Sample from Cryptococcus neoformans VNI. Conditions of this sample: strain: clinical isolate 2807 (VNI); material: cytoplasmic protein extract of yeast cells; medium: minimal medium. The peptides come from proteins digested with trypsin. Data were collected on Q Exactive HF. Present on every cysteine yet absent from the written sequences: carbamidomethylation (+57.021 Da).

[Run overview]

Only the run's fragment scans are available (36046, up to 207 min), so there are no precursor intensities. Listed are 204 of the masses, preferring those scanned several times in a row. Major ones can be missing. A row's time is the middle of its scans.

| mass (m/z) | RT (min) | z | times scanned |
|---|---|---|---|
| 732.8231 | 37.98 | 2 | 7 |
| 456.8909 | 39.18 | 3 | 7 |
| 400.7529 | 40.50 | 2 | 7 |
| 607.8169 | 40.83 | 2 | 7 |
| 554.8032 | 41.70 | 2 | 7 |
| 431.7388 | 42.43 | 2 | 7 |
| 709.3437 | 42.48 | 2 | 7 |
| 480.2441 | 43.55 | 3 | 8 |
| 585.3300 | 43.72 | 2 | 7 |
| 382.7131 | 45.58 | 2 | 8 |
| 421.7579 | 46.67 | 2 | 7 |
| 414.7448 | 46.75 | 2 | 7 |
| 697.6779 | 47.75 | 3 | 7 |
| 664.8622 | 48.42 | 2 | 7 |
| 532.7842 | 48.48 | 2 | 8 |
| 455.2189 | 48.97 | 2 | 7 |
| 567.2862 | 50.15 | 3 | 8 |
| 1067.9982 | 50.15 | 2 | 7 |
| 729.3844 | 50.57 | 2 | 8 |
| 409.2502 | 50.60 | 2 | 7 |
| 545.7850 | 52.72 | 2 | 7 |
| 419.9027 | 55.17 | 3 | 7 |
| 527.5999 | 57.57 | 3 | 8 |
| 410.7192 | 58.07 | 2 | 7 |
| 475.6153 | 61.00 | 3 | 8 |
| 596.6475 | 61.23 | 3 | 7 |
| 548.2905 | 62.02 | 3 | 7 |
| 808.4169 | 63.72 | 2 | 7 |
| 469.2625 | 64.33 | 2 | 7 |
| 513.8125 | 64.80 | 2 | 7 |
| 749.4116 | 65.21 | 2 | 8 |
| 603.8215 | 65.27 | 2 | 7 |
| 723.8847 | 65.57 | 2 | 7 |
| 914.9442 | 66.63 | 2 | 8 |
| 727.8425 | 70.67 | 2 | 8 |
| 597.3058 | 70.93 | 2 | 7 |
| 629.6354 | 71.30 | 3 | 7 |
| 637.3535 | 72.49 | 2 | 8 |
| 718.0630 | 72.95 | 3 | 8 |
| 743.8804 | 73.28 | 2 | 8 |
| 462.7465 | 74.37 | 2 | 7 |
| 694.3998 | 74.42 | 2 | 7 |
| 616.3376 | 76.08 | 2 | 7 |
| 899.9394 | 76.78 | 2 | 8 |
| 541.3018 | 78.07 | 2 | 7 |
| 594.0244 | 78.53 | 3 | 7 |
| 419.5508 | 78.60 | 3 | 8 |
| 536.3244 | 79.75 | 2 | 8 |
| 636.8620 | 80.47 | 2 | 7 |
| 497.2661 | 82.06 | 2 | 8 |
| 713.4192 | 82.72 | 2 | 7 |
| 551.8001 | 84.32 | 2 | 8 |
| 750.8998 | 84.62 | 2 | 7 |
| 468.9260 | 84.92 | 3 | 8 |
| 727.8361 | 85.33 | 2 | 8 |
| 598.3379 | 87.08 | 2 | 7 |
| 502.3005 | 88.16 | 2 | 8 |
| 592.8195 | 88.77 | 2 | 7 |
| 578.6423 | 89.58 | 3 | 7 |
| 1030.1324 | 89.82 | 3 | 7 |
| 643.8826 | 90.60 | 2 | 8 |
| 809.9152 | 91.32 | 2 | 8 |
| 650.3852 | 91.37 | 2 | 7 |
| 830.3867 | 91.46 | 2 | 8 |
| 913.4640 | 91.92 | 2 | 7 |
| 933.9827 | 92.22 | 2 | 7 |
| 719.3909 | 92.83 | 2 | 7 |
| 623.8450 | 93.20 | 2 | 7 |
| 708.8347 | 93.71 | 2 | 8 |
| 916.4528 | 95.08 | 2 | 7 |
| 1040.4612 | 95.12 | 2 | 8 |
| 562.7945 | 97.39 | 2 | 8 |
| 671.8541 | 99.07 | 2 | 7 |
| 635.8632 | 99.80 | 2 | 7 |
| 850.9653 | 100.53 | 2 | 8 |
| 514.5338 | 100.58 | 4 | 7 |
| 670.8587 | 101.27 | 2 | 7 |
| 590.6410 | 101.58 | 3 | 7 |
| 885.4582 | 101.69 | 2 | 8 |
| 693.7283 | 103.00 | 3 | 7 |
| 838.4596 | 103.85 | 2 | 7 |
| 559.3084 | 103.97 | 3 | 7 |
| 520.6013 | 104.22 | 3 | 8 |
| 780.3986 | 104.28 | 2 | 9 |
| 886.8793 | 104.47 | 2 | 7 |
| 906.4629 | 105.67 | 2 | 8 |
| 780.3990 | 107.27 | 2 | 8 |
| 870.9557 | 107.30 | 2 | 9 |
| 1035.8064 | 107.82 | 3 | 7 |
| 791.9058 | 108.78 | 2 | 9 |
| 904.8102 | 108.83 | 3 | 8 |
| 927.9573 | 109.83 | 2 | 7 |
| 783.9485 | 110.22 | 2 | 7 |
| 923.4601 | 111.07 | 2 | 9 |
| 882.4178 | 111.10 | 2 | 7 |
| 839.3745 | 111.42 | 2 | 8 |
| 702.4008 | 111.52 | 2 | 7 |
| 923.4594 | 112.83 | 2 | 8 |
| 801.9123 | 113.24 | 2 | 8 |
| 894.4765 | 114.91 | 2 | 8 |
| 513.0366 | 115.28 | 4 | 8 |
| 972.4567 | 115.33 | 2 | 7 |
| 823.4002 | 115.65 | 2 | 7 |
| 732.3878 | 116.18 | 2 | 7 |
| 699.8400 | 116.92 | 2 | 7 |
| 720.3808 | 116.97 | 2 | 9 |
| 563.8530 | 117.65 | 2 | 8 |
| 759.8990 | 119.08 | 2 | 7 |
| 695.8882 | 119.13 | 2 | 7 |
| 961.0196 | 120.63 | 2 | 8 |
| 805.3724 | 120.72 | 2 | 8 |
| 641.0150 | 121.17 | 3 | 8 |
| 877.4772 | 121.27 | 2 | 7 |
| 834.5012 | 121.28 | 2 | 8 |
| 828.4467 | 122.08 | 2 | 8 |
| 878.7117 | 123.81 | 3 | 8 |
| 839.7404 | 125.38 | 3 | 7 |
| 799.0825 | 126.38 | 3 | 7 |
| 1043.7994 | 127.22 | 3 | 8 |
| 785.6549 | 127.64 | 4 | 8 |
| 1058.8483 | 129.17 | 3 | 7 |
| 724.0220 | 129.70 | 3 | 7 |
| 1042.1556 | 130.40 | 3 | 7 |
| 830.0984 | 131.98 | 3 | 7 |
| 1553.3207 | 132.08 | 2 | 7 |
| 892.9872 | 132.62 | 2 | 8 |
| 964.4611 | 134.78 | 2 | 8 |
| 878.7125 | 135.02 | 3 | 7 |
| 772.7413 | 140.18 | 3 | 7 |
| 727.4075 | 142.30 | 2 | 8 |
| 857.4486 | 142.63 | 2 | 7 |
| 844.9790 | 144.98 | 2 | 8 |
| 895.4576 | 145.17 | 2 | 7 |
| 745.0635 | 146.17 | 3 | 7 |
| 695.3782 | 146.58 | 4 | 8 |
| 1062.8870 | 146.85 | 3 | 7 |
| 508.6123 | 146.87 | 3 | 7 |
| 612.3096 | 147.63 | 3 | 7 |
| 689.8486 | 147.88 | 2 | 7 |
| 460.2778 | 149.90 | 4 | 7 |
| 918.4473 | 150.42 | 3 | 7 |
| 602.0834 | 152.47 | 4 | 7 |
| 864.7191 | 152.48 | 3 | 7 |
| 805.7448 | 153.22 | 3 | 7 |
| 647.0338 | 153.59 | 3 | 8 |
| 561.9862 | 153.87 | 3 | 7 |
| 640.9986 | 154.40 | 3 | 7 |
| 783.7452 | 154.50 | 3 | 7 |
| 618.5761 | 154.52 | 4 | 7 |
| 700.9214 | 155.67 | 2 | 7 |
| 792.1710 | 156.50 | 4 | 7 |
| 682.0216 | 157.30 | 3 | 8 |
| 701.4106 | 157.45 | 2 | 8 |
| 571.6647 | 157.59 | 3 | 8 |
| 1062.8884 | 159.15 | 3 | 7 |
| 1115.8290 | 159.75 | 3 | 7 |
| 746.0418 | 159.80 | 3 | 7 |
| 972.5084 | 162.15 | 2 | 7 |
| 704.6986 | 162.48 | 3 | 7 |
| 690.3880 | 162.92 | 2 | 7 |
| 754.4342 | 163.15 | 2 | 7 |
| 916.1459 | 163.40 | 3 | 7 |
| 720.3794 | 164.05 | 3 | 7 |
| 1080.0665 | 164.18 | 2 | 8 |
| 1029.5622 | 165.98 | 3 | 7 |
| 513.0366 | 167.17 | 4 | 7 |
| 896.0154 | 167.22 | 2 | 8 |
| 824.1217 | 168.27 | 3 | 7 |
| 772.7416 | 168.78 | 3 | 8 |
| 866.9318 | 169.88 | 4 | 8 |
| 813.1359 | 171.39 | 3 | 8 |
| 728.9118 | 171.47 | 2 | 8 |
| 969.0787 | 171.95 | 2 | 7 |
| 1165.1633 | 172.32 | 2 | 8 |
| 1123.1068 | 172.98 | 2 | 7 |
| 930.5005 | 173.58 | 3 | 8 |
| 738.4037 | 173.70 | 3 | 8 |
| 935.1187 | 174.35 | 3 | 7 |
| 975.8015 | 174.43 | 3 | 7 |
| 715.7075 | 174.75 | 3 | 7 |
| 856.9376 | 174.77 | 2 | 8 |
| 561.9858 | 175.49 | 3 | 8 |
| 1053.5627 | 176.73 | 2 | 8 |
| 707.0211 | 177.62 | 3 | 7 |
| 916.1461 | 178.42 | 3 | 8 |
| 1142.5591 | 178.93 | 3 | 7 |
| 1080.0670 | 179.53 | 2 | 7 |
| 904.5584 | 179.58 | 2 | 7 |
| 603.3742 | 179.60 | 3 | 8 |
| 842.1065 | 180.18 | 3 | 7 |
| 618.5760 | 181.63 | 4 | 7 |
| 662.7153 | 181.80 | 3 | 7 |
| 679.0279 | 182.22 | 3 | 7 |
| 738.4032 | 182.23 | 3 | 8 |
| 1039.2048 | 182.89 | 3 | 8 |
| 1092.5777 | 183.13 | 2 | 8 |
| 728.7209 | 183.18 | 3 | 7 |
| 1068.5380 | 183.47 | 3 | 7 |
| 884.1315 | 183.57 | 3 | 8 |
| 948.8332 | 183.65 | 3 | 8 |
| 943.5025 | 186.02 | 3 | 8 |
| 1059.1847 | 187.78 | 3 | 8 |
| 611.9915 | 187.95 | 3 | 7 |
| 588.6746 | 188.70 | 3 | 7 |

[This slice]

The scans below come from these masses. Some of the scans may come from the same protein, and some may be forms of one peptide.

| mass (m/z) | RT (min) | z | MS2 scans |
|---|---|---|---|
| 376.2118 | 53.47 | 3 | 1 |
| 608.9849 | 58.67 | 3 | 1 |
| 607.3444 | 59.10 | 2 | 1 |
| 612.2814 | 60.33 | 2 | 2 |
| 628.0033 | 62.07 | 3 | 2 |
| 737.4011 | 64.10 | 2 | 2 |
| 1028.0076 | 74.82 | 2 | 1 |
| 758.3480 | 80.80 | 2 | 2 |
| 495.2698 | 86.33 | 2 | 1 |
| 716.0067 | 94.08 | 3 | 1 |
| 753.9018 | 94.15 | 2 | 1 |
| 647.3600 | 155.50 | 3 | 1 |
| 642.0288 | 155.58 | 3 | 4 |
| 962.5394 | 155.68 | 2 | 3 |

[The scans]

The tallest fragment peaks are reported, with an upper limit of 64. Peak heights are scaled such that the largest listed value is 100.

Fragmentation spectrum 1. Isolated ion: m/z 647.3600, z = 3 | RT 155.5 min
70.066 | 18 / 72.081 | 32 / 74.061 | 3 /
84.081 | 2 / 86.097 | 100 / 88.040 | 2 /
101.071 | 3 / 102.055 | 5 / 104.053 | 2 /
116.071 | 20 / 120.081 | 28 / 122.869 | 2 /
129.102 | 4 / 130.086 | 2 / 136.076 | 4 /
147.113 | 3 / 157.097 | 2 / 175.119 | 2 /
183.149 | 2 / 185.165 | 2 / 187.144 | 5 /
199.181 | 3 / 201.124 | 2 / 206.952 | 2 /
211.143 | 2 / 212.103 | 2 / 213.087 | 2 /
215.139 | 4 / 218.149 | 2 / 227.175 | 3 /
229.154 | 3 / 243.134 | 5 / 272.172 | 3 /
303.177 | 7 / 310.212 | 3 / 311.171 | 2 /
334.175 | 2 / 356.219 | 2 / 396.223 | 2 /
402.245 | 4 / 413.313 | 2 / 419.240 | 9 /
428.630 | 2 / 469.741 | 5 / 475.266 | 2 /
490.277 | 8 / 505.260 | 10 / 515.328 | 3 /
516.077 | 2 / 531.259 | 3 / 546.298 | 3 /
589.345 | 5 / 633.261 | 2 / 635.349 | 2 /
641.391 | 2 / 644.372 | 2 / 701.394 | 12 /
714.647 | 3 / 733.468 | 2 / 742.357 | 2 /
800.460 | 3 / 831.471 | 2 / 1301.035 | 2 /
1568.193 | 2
Interpreted peaks:
m/z 175.12: y1 +R
m/z 303.18: y3 +GA
m/z 402.25: y4 +V
m/z 515.33: y5 +L
m/z 644.37: y6 +E
m/z 701.39: y7 +G
m/z 800.46: y8 +V
m/z 531.26: b5
m/z 742.36: b7 +PN
m/z 212.10: b2-CH4SO
m/z 396.22: b4-CH4SO
m/z 129.10: VG-CO internal
m/z 157.10: VG internal
m/z 187.14: LT-CO internal
m/z 215.14: LT internal
m/z 243.13: EL internal
m/z 70.07: Imm-P
m/z 72.08: Imm-V
m/z 74.06: Imm-T
m/z 86.10: Imm-L/I
m/z 101.07: Imm-Q
m/z 102.06: Imm-E
m/z 104.05: Imm-M
First choice: M[Oxidation]QAIAPNLTALVGELVGAR
Confidence in the match: confident

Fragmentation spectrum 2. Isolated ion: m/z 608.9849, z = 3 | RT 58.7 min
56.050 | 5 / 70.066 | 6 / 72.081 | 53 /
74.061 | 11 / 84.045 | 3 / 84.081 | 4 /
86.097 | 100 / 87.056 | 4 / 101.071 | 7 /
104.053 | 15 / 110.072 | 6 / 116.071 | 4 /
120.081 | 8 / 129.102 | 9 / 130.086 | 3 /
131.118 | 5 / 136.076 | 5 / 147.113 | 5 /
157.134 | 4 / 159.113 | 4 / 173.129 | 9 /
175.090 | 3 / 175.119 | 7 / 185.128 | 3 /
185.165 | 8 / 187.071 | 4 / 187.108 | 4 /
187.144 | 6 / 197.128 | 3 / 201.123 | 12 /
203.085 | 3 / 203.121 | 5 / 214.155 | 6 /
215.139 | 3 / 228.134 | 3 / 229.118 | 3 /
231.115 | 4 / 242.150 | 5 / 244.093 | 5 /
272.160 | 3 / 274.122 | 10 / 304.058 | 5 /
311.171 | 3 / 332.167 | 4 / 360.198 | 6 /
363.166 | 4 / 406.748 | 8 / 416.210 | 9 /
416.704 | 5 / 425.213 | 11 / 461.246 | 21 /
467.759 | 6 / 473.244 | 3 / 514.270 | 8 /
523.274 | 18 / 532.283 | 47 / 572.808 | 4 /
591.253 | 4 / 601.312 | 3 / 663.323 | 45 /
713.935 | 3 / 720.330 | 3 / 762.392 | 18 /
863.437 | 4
Interpreted peaks:
m/z 175.12: y1 +R
m/z 360.20: y3 +NA
m/z 461.25: y4 +T
m/z 532.28: y5 +A
m/z 663.32: y6 +M
m/z 332.17: y6 2+
m/z 762.39: y7 +V
m/z 863.44: y8 +T
m/z 242.15: b2 +QI
m/z 311.17: b5 2+ +IHE
m/z 425.21: b7 2+ +NN
m/z 514.27: y5-H2O
m/z 416.21: b7-H2O 2+
m/z 416.70: b7-NH3 2+
m/z 473.24: b8-NH3 2+
m/z 523.27: b9-H2O 2+
m/z 572.81: b10-H2O 2+
m/z 101.07: a1
m/z 214.16: a2
m/z 173.13: TV-CO internal
m/z 175.09: MA-CO internal
m/z 187.14: LT-CO internal
m/z 197.13: LT-H2O internal
m/z 201.12: TV internal
m/z 203.09: MA internal
m/z 203.12: VM-CO internal
m/z 215.14: LT internal
m/z 228.13: NL internal
m/z 231.12: VM internal
m/z 244.09: EN internal
m/z 72.08: Imm-V
m/z 74.06: Imm-T
m/z 84.05: Imm-E-H2O
m/z 86.10: Imm-L/I
m/z 87.06: Imm-N
m/z 104.05: Imm-M
m/z 110.07: Imm-H
First choice: QIIHENNLTVMATNAR
Confidence in the match: confident

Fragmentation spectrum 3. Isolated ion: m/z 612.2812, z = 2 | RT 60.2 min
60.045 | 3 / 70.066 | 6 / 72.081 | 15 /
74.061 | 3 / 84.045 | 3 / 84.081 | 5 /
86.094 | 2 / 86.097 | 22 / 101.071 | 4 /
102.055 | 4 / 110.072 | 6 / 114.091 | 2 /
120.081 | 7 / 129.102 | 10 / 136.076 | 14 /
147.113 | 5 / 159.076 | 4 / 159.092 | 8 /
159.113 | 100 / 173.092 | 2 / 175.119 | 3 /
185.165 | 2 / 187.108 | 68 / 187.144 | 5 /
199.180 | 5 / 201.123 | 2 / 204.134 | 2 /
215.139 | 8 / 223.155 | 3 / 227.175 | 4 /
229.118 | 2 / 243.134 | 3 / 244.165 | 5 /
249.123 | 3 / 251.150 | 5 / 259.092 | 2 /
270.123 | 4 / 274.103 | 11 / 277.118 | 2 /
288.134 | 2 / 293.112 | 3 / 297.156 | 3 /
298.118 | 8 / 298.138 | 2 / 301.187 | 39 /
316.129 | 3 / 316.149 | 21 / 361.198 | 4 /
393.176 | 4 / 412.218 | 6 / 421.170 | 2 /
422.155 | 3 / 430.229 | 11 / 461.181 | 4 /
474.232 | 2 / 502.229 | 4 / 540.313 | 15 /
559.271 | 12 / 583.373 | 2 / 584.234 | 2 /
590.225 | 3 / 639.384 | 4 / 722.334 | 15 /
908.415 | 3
Interpreted peaks:
m/z 147.11: y1 +K
m/z 204.13: y2 +G
m/z 301.19: y3 +P
m/z 430.23: y4 +E
m/z 559.27: y5 +E
m/z 722.33: y6 +Y
m/z 908.42: y7 +W
m/z 187.11: b2 +SV
m/z 316.15: b3 +E
m/z 502.23: b4 +W
m/z 129.10: y1-H2O
m/z 412.22: y4-H2O
m/z 298.14: b3-H2O
m/z 60.05: a1
m/z 159.11: a2
m/z 474.23: a4
m/z 201.12: VE-CO internal
m/z 229.12: VE internal
m/z 259.09: EE internal
m/z 288.13: EW-CO internal
m/z 293.11: YE internal
m/z 298.12: EW-H2O internal
m/z 316.13: EW internal
m/z 422.16: YEE internal
m/z 70.07: Imm-P
m/z 72.08: Imm-V
m/z 84.05: Imm-E-H2O
m/z 84.08: Imm-K-NH3
m/z 102.06: Imm-E
m/z 136.08: Imm-Y
m/z 159.09: Imm-W
First choice: SVEWYEEPGK
Confidence in the match: confident
Probable second peptide in the scan: TGDFYVPAQPK [z=2] - b2 159.08, y2 244.17, b3 274.10, b4 421.17, y5 540.31, b5 584.23, y6 639.38

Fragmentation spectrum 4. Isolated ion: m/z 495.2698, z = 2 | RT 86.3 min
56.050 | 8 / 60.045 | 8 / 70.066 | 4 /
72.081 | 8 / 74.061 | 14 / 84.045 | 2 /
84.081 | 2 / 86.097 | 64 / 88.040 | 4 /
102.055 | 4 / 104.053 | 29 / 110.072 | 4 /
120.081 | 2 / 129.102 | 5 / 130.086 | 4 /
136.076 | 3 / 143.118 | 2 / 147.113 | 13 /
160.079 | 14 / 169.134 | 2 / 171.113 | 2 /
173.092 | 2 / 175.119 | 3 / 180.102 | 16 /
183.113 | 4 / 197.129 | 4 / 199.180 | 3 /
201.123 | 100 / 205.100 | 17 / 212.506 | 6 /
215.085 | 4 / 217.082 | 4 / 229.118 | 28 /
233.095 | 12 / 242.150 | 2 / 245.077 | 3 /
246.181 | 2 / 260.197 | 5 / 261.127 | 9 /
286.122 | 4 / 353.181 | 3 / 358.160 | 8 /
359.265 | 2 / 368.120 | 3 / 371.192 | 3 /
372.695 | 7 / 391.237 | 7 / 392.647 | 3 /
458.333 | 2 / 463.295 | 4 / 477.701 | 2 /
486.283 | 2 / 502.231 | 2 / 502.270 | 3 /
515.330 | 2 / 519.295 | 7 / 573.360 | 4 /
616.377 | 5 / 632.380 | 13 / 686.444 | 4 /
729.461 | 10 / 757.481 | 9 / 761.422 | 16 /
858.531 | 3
Interpreted peaks:
m/z 147.11: y1 +K
m/z 260.20: y2 +L
m/z 391.24: y3 +M
m/z 519.30: y4 +Q
m/z 632.38: y5 +I
m/z 761.42: y6 +E
m/z 229.12: b2 +DL
m/z 358.16: b3 +E
m/z 129.10: y1-H2O
m/z 130.09: y1-NH3
m/z 502.27: y4-NH3
m/z 88.04: a1
m/z 201.12: a2
m/z 242.15: IQ internal
m/z 353.18: EIQ-H2O internal
m/z 371.19: EIQ internal
m/z 502.23: EIQM internal
m/z 84.05: Imm-E-H2O
m/z 84.08: Imm-K-NH3
m/z 86.10: Imm-L/I
m/z 102.06: Imm-E
m/z 104.05: Imm-M
First choice: DLEIQMLK
Confidence in the match: confident

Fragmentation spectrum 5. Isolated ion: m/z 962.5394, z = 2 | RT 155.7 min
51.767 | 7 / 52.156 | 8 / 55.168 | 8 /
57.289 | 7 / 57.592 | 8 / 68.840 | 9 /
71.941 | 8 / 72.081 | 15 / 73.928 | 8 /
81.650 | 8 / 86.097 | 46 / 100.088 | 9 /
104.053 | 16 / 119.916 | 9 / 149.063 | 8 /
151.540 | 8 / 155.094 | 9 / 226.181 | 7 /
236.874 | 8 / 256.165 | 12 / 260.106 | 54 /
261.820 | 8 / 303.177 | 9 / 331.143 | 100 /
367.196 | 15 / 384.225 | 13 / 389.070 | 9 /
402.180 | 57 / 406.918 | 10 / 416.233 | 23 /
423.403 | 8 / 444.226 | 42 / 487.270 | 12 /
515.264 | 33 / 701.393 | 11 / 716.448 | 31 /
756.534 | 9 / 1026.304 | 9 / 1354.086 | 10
Compared with scan 1, the neutral mass is about 15.99 Da lighter. The peaks in common include scan 1's y3 and y7. Moved by the same mass: that scan's b5 to 515.26.
Interpreted peaks:
m/z 303.18: y3 +GAR
m/z 701.39: y7
m/z 260.11: b2 +MQ
m/z 331.14: b3 +A
m/z 444.23: b4 +I
m/z 515.26: b5 +A
m/z 416.23: a4
m/z 487.27: a5
m/z 256.17: AIA internal
m/z 384.23: QAIA internal
m/z 72.08: Imm-V
m/z 86.10: Imm-L/I
m/z 104.05: Imm-M
First choice: MQAIAPNLTALVGELVGAR
Confidence in the match: fairly confident

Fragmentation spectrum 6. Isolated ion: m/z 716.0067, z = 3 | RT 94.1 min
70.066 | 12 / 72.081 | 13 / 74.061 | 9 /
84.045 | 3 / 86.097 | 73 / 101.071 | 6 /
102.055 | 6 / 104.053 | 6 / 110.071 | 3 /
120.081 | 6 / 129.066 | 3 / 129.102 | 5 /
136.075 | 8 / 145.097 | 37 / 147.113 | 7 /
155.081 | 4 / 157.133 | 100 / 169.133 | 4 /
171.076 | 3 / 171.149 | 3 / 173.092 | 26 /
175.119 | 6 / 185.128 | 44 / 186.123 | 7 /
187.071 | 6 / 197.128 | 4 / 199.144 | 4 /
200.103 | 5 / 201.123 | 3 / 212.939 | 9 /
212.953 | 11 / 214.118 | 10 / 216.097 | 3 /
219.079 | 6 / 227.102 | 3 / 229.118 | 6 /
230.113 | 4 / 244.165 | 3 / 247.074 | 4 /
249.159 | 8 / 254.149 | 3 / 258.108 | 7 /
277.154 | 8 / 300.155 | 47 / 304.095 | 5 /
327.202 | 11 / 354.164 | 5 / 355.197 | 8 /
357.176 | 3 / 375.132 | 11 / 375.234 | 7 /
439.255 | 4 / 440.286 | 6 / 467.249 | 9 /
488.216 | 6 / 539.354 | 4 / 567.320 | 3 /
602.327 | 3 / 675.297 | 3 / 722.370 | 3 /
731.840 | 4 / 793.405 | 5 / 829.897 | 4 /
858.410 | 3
Interpreted peaks:
m/z 175.12: y1 +R
m/z 375.23: y3 +LS
m/z 675.30: y11 2+
m/z 731.84: y12 2+ +I
m/z 829.90: y14 2+ +PV
m/z 858.41: y15 2+ +G
m/z 185.13: b2 +AI
m/z 300.16: b3 +D
m/z 488.22: b5 +MG
m/z 157.13: a2
m/z 155.08: GP internal
m/z 169.13: PV-CO internal
m/z 197.13: PV internal
m/z 201.12: LS internal
m/z 219.08: DM-CO internal
m/z 229.12: ID internal
m/z 230.11: EQ-CO internal
m/z 247.07: DM internal
m/z 254.15: GPV internal
m/z 258.11: EQ internal
m/z 304.10: DMG internal
m/z 439.26: PVIE internal
m/z 70.07: Imm-P
m/z 72.08: Imm-V
m/z 74.06: Imm-T
m/z 84.05: Imm-E-H2O
m/z 86.10: Imm-L/I
m/z 101.07: Imm-Q
m/z 102.06: Imm-E
m/z 104.05: Imm-M
m/z 110.07: Imm-H
m/z 120.08: Imm-F
First choice: AIDMGPVIEQGTHFCDLSR
Confidence in the match: fairly confident

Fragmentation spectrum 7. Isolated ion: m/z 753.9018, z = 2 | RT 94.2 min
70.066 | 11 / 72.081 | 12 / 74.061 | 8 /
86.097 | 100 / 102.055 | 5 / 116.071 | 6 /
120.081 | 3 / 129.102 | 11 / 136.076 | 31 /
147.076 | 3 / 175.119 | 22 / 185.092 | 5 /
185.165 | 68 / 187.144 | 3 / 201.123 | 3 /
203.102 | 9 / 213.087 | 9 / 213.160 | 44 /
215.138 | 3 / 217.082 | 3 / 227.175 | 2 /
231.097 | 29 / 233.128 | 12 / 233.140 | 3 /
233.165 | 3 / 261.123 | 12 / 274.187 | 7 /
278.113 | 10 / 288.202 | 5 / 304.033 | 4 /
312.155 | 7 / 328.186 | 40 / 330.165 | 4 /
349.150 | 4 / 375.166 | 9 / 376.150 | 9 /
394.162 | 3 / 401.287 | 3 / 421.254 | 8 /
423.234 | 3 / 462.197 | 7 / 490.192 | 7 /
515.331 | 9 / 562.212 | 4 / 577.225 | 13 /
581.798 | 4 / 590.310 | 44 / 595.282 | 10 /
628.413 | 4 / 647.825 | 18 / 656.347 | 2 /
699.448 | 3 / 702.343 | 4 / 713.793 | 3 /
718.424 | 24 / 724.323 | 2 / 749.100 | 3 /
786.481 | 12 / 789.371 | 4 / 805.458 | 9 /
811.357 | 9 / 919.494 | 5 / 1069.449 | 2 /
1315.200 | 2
Interpreted peaks:
m/z 175.12: y1 +R
m/z 274.19: y2 +V
m/z 421.25: y3 +F
m/z 718.42: y6 +PSL
m/z 805.46: y7 +S
m/z 919.49: y8 +N
m/z 590.31: y10 2+ +PY
m/z 647.83: y11 2+ +D
m/z 213.16: b2 +LV
m/z 328.19: b3 +D
m/z 702.34: b6 +PYN
m/z 789.37: b7 +S
m/z 581.80: y10-NH3 2+
m/z 185.17: a2
m/z 185.09: SP internal
m/z 201.12: SL internal
m/z 213.09: DP internal
m/z 233.13: PY-CO internal
m/z 261.12: PY internal
m/z 278.11: YN internal
m/z 312.16: VDP internal
m/z 375.17: PYN internal
m/z 376.15: DPY internal
m/z 462.20: PYNS internal
m/z 490.19: DPYN internal
m/z 70.07: Imm-P
m/z 72.08: Imm-V
m/z 86.10: Imm-L/I
m/z 120.08: Imm-F
m/z 136.08: Imm-Y
First choice: LVDPYNSPSLFVR
Confidence in the match: confident

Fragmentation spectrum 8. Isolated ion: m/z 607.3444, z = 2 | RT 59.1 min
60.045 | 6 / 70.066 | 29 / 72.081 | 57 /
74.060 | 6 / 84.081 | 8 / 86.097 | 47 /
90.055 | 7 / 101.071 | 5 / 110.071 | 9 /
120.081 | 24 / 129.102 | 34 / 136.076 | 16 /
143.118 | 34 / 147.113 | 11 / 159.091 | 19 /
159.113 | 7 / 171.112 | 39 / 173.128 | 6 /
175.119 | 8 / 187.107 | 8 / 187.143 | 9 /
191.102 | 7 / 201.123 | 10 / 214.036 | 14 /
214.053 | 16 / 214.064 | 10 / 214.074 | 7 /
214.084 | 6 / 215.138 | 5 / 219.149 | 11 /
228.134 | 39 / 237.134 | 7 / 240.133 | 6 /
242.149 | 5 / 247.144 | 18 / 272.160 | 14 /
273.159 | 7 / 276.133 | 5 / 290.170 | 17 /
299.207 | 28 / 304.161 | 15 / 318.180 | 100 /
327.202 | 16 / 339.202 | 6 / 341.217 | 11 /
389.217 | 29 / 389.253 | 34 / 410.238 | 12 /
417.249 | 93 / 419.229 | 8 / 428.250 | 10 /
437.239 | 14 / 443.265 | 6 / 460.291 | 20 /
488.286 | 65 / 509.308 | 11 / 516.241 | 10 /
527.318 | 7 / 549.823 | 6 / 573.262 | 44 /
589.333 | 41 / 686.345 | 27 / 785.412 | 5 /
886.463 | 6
Interpreted peaks: nothing assigned
First choice: no peptide assigned

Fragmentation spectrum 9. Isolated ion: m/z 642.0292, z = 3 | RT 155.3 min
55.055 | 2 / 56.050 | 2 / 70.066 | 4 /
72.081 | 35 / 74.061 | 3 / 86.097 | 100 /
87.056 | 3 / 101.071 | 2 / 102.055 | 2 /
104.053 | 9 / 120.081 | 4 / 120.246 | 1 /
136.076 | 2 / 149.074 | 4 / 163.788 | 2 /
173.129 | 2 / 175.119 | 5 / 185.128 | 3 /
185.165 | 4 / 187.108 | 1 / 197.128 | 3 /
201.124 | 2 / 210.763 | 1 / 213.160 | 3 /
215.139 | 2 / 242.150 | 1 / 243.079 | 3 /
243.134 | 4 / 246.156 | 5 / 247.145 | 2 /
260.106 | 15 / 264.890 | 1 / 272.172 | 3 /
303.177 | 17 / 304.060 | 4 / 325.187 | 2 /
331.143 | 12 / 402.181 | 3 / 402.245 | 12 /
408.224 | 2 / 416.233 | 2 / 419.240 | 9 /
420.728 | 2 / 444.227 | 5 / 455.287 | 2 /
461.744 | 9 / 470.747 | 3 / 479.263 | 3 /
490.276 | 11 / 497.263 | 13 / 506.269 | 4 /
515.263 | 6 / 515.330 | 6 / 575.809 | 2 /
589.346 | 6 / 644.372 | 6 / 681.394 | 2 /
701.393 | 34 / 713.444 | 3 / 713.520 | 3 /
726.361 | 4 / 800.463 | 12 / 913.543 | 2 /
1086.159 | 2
The same neutral mass as scan 5, in a different charge state and at about the same time. The peaks in common include that scan's b2, b3, b4, b5, y3 and y7.
Interpreted peaks:
m/z 175.12: y1 +R
m/z 246.16: y2 +A
m/z 303.18: y3 +G
m/z 402.25: y4 +V
m/z 515.33: y5 +L
m/z 644.37: y6 +E
m/z 701.39: y7 +G
m/z 800.46: y8 +V
m/z 913.54: y9 +L
m/z 260.11: b2 +MQ
m/z 331.14: b3 +A
m/z 444.23: b4 +I
m/z 515.26: b5 +A
m/z 726.36: b7 +PN
m/z 243.08: b2-NH3
m/z 416.23: a4
m/z 185.13: AI internal
m/z 185.17: LV-CO internal
m/z 197.13: LT-H2O internal
m/z 213.16: LV internal
m/z 215.14: LT internal
m/z 243.13: EL internal
m/z 325.19: PNL internal
m/z 70.07: Imm-P
m/z 72.08: Imm-V
m/z 74.06: Imm-T
m/z 86.10: Imm-L/I
m/z 87.06: Imm-N
m/z 101.07: Imm-Q
m/z 102.06: Imm-E
m/z 104.05: Imm-M
First choice: MQAIAPNLTALVGELVGAR
Confidence in the match: confident

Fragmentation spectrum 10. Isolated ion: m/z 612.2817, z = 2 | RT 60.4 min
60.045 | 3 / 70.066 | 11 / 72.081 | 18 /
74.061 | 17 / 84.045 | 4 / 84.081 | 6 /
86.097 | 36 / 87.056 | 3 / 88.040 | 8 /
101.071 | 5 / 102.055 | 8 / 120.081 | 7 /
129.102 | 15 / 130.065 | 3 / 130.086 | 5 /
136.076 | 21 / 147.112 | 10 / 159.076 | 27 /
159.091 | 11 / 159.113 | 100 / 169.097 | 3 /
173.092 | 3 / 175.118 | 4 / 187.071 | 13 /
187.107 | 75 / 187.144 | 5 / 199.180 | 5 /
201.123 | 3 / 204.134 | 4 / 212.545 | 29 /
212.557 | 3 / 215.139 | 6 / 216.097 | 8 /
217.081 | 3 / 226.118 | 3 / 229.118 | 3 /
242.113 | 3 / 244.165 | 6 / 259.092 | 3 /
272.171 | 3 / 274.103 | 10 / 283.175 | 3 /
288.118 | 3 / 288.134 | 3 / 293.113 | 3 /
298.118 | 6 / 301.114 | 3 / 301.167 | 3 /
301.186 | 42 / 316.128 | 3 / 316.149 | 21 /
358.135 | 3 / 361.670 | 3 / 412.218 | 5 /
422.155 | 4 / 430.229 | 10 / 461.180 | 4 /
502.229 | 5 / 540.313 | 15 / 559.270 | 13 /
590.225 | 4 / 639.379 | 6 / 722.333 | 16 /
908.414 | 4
Same precursor as scan 3 and at about the same time. Recurring here: scan 3's b4, y1, y2, y3, y4, y5, y6 and y7.
Interpreted peaks:
m/z 147.11: y1 +K
m/z 204.13: y2 +G
m/z 301.19: y3 +P
m/z 430.23: y4 +E
m/z 559.27: y5 +E
m/z 722.33: y6 +Y
m/z 361.67: y6 2+
m/z 908.41: y7 +W
m/z 187.11: b2 +SV
m/z 316.15: b3 +E
m/z 502.23: b4 +W
m/z 129.10: y1-H2O
m/z 130.09: y1-NH3
m/z 283.18: y3-H2O
m/z 412.22: y4-H2O
m/z 169.10: b2-H2O
m/z 60.05: a1
m/z 159.11: a2
m/z 201.12: VE-CO internal
m/z 229.12: VE internal
m/z 259.09: EE internal
m/z 288.13: EW-CO internal
m/z 293.11: YE internal
m/z 298.12: EW-H2O internal
m/z 316.13: EW internal
m/z 422.16: YEE internal
m/z 70.07: Imm-P
m/z 72.08: Imm-V
m/z 84.05: Imm-E-H2O
m/z 84.08: Imm-K-NH3
m/z 102.06: Imm-E
m/z 136.08: Imm-Y
m/z 159.09: Imm-W
First choice: SVEWYEEPGK
Confidence in the match: confident

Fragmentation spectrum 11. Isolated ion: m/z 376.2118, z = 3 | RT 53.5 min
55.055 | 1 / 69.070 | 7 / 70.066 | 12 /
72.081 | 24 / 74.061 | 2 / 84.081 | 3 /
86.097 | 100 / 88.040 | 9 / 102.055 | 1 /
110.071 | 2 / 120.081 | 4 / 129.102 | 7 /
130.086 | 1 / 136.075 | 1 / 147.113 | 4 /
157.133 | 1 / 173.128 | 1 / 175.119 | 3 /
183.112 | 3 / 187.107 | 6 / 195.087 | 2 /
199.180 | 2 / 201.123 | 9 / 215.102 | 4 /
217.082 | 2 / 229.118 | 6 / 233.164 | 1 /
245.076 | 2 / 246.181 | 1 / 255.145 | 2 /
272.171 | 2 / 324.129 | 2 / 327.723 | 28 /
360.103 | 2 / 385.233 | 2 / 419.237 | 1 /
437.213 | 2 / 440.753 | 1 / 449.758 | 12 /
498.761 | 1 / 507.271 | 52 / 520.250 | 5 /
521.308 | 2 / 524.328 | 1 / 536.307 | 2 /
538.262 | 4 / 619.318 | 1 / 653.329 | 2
Interpreted peaks:
m/z 175.12: y1 +R
m/z 272.17: y2 +P
m/z 327.72: y5 2+ +LRI
m/z 385.23: y6 2+ +D
m/z 449.76: y7 2+ +E
m/z 507.27: y8 2+ +D
m/z 229.12: b2 +ID
m/z 255.15: y2-NH3
m/z 524.33: y4-NH3
m/z 440.75: y7-H2O 2+
m/z 498.76: y8-NH3 2+
m/z 201.12: a2
m/z 217.08: DE-CO internal
m/z 245.08: DE internal
m/z 360.10: DED internal
m/z 70.07: Imm-P
m/z 86.10: Imm-L/I
m/z 88.04: Imm-D
m/z 102.06: Imm-E
First choice: IDEDLRIPR
Confidence in the match: confident

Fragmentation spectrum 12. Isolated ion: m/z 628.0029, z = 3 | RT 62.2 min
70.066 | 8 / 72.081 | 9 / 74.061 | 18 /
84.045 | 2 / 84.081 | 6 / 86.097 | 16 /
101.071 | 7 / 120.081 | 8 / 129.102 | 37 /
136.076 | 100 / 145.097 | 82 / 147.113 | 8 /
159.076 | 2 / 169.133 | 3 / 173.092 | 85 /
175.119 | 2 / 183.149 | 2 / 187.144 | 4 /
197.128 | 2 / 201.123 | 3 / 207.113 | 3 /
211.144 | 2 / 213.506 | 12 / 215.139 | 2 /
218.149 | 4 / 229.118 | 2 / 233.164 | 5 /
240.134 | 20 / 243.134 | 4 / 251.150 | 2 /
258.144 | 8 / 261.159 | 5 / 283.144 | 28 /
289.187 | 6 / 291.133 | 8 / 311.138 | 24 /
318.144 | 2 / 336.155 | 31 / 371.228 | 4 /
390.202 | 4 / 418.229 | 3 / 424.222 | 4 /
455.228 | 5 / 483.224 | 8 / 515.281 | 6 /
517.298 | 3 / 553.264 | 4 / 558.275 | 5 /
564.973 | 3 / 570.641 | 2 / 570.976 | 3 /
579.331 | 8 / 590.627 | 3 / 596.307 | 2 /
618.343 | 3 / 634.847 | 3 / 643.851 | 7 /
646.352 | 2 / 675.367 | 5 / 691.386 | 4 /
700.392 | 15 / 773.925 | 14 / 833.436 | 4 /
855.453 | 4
Interpreted peaks:
m/z 147.11: y1 +K
m/z 74.06: y1 2+
m/z 218.15: y2 +A
m/z 289.19: y3 +A
m/z 145.10: y3 2+
m/z 418.23: y4 +E
m/z 517.30: y5 +V
m/z 618.34: y6 +T
m/z 675.37: y7 +G
m/z 833.44: y9 +GT
m/z 515.28: y11 2+ +PV
m/z 579.33: y12 2+ +K
m/z 643.85: y13 2+ +E
m/z 700.39: y14 2+ +I
m/z 773.93: y15 2+ +F
m/z 855.45: y16 2+ +Y
m/z 570.64: y16 3+
m/z 173.09: b2 +TA
m/z 336.16: b3 +Y
m/z 483.22: b4 +F
m/z 596.31: b5 +I
m/z 129.10: y1-H2O
m/z 201.12: y2-NH3
m/z 634.85: y13-H2O 2+
m/z 691.39: y14-H2O 2+
m/z 318.14: b3-H2O
m/z 455.23: a4
m/z 159.08: GT internal
m/z 169.13: PV-CO internal
m/z 197.13: PV internal
m/z 215.14: IE-CO internal
m/z 229.12: VE internal
m/z 233.16: FI-CO internal
m/z 240.13: EK-H2O internal
m/z 243.13: IE internal
m/z 258.14: EK internal
m/z 261.16: FI internal
m/z 283.14: YF-CO internal
m/z 311.14: YF internal
m/z 371.23: IEK internal
m/z 390.20: FIE internal
m/z 424.22: YFI internal
m/z 553.26: YFIE internal
m/z 70.07: Imm-P
m/z 72.08: Imm-V
m/z 84.05: Imm-E-H2O
m/z 84.08: Imm-K-NH3
m/z 86.10: Imm-L/I
m/z 120.08: Imm-F
m/z 136.08: Imm-Y
m/z 570.98: y16 3+ iso1
First choice: TAYFIEKPVGTGTVEAAK
Confidence in the match: confident

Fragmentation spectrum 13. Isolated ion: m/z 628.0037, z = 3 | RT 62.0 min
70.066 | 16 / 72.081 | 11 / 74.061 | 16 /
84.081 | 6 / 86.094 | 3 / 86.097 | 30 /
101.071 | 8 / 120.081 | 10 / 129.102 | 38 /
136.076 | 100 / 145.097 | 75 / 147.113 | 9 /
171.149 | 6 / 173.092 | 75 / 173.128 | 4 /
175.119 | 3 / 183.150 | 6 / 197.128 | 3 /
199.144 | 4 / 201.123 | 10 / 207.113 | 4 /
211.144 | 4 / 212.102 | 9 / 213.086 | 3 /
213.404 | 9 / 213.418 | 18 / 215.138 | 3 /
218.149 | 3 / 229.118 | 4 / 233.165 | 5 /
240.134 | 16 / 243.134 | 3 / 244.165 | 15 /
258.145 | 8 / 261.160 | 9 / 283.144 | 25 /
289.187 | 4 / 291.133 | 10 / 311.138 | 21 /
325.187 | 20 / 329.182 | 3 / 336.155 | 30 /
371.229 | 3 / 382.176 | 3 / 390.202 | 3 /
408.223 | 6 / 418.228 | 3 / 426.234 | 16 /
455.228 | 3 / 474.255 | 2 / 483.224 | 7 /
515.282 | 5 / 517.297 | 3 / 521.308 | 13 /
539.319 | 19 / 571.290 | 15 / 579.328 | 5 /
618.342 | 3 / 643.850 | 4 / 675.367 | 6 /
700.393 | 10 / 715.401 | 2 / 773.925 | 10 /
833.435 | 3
The same precursor as scan 12 and at about the same time. Shared peaks include that scan's y6, y7, y9, y11 2+, y12 2+, y13 2+, y14 2+ and y15 2+.
Interpreted peaks:
m/z 147.11: y1 +K
m/z 74.06: y1 2+
m/z 218.15: y2 +A
m/z 289.19: y3 +A
m/z 145.10: y3 2+
m/z 418.23: y4 +E
m/z 517.30: y5 +V
m/z 618.34: y6 +T
m/z 675.37: y7 +G
m/z 833.44: y9 +GT
m/z 515.28: y11 2+ +PV
m/z 579.33: y12 2+ +K
m/z 643.85: y13 2+ +E
m/z 700.39: y14 2+ +I
m/z 773.93: y15 2+ +F
m/z 173.09: b2 +TA
m/z 336.16: b3 +Y
m/z 483.22: b4 +F
m/z 129.10: y1-H2O
m/z 201.12: y2-NH3
m/z 329.18: y7-H2O 2+
m/z 455.23: a4
m/z 197.13: PV internal
m/z 215.14: IE-CO internal
m/z 229.12: VE internal
m/z 233.17: FI-CO internal
m/z 240.13: EK-H2O internal
m/z 243.13: IE internal
m/z 258.15: EK internal
m/z 261.16: FI internal
m/z 283.14: YF-CO internal
m/z 311.14: YF internal
m/z 371.23: IEK internal
m/z 382.18: AYF internal
m/z 390.20: FIE internal
m/z 70.07: Imm-P
m/z 72.08: Imm-V
m/z 84.08: Imm-K-NH3
m/z 86.10: Imm-L/I
m/z 120.08: Imm-F
m/z 136.08: Imm-Y
First choice: TAYFIEKPVGTGTVEAAK
Confidence in the match: confident

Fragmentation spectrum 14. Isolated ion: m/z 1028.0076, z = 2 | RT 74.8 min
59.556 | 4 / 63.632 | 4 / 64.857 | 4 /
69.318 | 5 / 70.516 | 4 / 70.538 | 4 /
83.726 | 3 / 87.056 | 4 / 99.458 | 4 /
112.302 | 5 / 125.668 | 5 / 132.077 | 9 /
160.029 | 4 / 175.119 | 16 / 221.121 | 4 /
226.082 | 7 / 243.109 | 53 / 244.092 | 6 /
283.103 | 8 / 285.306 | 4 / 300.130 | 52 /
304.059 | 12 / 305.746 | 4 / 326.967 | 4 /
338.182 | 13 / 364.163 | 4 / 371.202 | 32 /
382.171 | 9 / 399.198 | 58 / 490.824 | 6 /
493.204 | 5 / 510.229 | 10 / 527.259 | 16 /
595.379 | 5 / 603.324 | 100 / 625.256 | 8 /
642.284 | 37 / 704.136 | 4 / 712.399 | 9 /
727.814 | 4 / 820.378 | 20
Interpreted peaks:
m/z 175.12: y1 +R
m/z 338.18: y2 +Y
m/z 603.32: y5 +PPA
m/z 820.38: y7 +GC
m/z 243.11: b2 +NQ
m/z 300.13: b3 +G
m/z 399.20: b4 +V
m/z 527.26: b5 +Q
m/z 642.28: b6 +D
m/z 226.08: b2-NH3
m/z 283.10: b3-NH3
m/z 382.17: b4-NH3
m/z 510.23: b5-NH3
m/z 625.26: b6-NH3
m/z 87.06: a1
m/z 371.20: a4
m/z 244.09: QD internal
First choice: NQGVQDPNAIVVGCPPAYR
Confidence in the match: confident

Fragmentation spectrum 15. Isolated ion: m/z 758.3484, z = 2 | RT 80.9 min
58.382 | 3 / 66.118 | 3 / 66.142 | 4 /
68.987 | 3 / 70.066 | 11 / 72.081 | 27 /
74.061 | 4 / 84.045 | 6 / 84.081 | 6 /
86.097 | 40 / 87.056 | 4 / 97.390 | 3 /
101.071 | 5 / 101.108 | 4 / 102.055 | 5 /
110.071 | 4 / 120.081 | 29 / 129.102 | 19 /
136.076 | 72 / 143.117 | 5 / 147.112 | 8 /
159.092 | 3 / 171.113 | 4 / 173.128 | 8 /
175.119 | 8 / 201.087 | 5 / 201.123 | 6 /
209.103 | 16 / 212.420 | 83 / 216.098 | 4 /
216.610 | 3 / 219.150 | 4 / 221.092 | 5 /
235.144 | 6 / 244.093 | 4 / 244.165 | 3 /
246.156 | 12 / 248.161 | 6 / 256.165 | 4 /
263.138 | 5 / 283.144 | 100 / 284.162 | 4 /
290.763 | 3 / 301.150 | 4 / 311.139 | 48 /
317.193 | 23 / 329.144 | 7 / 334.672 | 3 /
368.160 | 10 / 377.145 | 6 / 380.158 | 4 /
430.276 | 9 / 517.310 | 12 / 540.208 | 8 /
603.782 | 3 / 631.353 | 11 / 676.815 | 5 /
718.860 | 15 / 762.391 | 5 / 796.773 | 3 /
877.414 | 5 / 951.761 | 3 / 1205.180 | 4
Interpreted peaks:
m/z 175.12: y1 +R
m/z 246.16: y2 +A
m/z 317.19: y3 +A
m/z 430.28: y4 +I
m/z 517.31: y5 +S
m/z 631.35: y6 +N
m/z 762.39: y7 +M
m/z 877.41: y8 +D
m/z 676.82: y13 2+
m/z 311.14: b2 +YF
m/z 368.16: b3 +G
m/z 540.21: b5 +GD
m/z 283.14: a2
m/z 173.13: SI-CO internal
m/z 201.12: SI internal
m/z 256.17: IAA internal
m/z 329.14: GGDV internal
m/z 377.15: FGGD internal
m/z 72.08: Imm-V
m/z 86.10: Imm-L/I
m/z 87.06: Imm-N
m/z 120.08: Imm-F
m/z 136.08: Imm-Y
First choice: YFGGDVDMNSIAAR
Confidence in the match: confident

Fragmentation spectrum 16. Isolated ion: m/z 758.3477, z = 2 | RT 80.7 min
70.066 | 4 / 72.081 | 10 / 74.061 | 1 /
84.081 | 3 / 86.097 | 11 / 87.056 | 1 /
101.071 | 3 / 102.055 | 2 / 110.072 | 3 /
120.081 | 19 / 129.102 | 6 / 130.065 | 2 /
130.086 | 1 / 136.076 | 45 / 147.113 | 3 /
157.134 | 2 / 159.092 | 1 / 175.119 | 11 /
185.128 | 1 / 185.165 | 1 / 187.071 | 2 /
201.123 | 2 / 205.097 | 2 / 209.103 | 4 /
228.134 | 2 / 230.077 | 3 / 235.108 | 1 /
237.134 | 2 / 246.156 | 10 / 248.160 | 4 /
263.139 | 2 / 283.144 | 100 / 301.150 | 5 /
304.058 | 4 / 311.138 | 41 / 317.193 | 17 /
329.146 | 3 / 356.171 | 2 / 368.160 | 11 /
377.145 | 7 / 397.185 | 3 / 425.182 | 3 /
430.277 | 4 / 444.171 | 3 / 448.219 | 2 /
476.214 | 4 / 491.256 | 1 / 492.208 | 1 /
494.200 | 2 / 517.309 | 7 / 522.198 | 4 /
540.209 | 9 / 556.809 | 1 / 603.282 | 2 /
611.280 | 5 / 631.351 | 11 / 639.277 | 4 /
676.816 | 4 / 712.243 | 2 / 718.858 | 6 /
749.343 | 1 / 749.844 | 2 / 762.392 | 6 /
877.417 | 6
The same precursor as scan 15 and at about the same time. Recurring here: scan 15's y2, y3, y4, y5, y6, y7, y8 and y13 2+.
Interpreted peaks:
m/z 175.12: y1 +R
m/z 246.16: y2 +A
m/z 317.19: y3 +A
m/z 430.28: y4 +I
m/z 517.31: y5 +S
m/z 631.35: y6 +N
m/z 762.39: y7 +M
m/z 877.42: y8 +D
m/z 603.28: y12 2+
m/z 676.82: y13 2+ +F
m/z 311.14: b2 +YF
m/z 368.16: b3 +G
m/z 425.18: b4 +G
m/z 540.21: b5 +D
m/z 639.28: b6 +V
m/z 522.20: b5-H2O
m/z 283.14: a2
m/z 397.19: a4
m/z 611.28: a6
m/z 749.34: parent-H2O 2+
m/z 157.13: IA-CO internal
m/z 185.13: IA internal
m/z 201.12: SI internal
m/z 205.10: FG internal
m/z 230.08: GGD internal
m/z 329.15: GGDV internal
m/z 377.15: FGGD internal
m/z 72.08: Imm-V
m/z 86.10: Imm-L/I
m/z 87.06: Imm-N
m/z 120.08: Imm-F
m/z 136.08: Imm-Y
m/z 749.84: parent-H2O 2+ iso1
First choice: YFGGDVDMNSIAAR
Confidence in the match: confident

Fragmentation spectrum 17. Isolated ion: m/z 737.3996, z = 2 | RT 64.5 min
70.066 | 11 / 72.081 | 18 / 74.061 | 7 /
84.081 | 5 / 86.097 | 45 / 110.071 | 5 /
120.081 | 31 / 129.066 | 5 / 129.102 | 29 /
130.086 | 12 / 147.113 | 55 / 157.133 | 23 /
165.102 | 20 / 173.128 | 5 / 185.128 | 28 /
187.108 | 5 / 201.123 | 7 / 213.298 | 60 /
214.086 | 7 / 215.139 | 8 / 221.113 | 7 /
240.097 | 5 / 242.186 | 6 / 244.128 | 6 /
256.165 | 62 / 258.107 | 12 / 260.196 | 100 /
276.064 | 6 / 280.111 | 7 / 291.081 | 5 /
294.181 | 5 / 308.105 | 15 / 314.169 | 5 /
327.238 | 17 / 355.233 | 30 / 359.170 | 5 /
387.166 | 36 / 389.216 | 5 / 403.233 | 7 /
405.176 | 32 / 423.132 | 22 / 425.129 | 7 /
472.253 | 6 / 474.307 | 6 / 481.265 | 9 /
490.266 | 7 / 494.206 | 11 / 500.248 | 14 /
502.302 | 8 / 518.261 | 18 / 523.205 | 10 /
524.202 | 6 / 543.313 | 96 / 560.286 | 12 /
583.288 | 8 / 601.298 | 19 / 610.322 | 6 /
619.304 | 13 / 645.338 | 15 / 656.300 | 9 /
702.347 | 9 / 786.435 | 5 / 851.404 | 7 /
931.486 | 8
Interpreted peaks: nothing assigned
First choice: no peptide assigned

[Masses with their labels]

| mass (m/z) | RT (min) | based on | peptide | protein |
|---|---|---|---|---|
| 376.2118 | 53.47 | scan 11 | IDEDLRIPR | NAD binding dehydrogenase (T2BPA6) |
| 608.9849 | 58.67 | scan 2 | QIIHENNLTVMATNAR | NAD binding dehydrogenase (T2BPA6) |
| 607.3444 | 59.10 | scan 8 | not assigned | - |
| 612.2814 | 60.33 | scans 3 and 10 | SVEWYEEPGK | NAD binding dehydrogenase (T2BPA6) |
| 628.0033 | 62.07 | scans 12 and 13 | TAYFIEKPVGTGTVEAAK | NAD binding dehydrogenase (T2BPA6) |
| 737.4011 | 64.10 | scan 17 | not assigned | - |
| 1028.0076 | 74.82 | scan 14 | NQGVQDPNAIVVGCPPAYR | NAD binding dehydrogenase (T2BPA6) |
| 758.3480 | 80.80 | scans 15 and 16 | YFGGDVDMNSIAAR | NAD binding dehydrogenase (T2BPA6) |
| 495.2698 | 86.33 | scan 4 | DLEIQMLK | NAD binding dehydrogenase (T2BPA6) |
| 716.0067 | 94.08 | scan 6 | AIDMGPVIEQGTHFCDLSR | NAD binding dehydrogenase (T2BPA6) |
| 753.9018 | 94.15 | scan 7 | LVDPYNSPSLFVR | NAD binding dehydrogenase (T2BPA6) |
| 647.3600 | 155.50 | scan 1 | M[Oxidation]QAIAPNLTALVGELVGAR | Nucleolar protein 58 (J9VP81) |
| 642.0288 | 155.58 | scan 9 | MQAIAPNLTALVGELVGAR | Nucleolar protein 58 (J9VP81) |
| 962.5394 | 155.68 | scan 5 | MQAIAPNLTALVGELVGAR | Nucleolar protein 58 (J9VP81) |

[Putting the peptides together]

- Scans 2, 3, 4, 6, 7, 10, 11, 12, 13, 14, 15 and 16: 9 peptides of NAD binding dehydrogenase (CNAG_07965, T2BPA6). These scans cover residues 177-195, 203-210, 215-232, 262-277, 294-336, 347-355 and 397-409 of its 475 residues.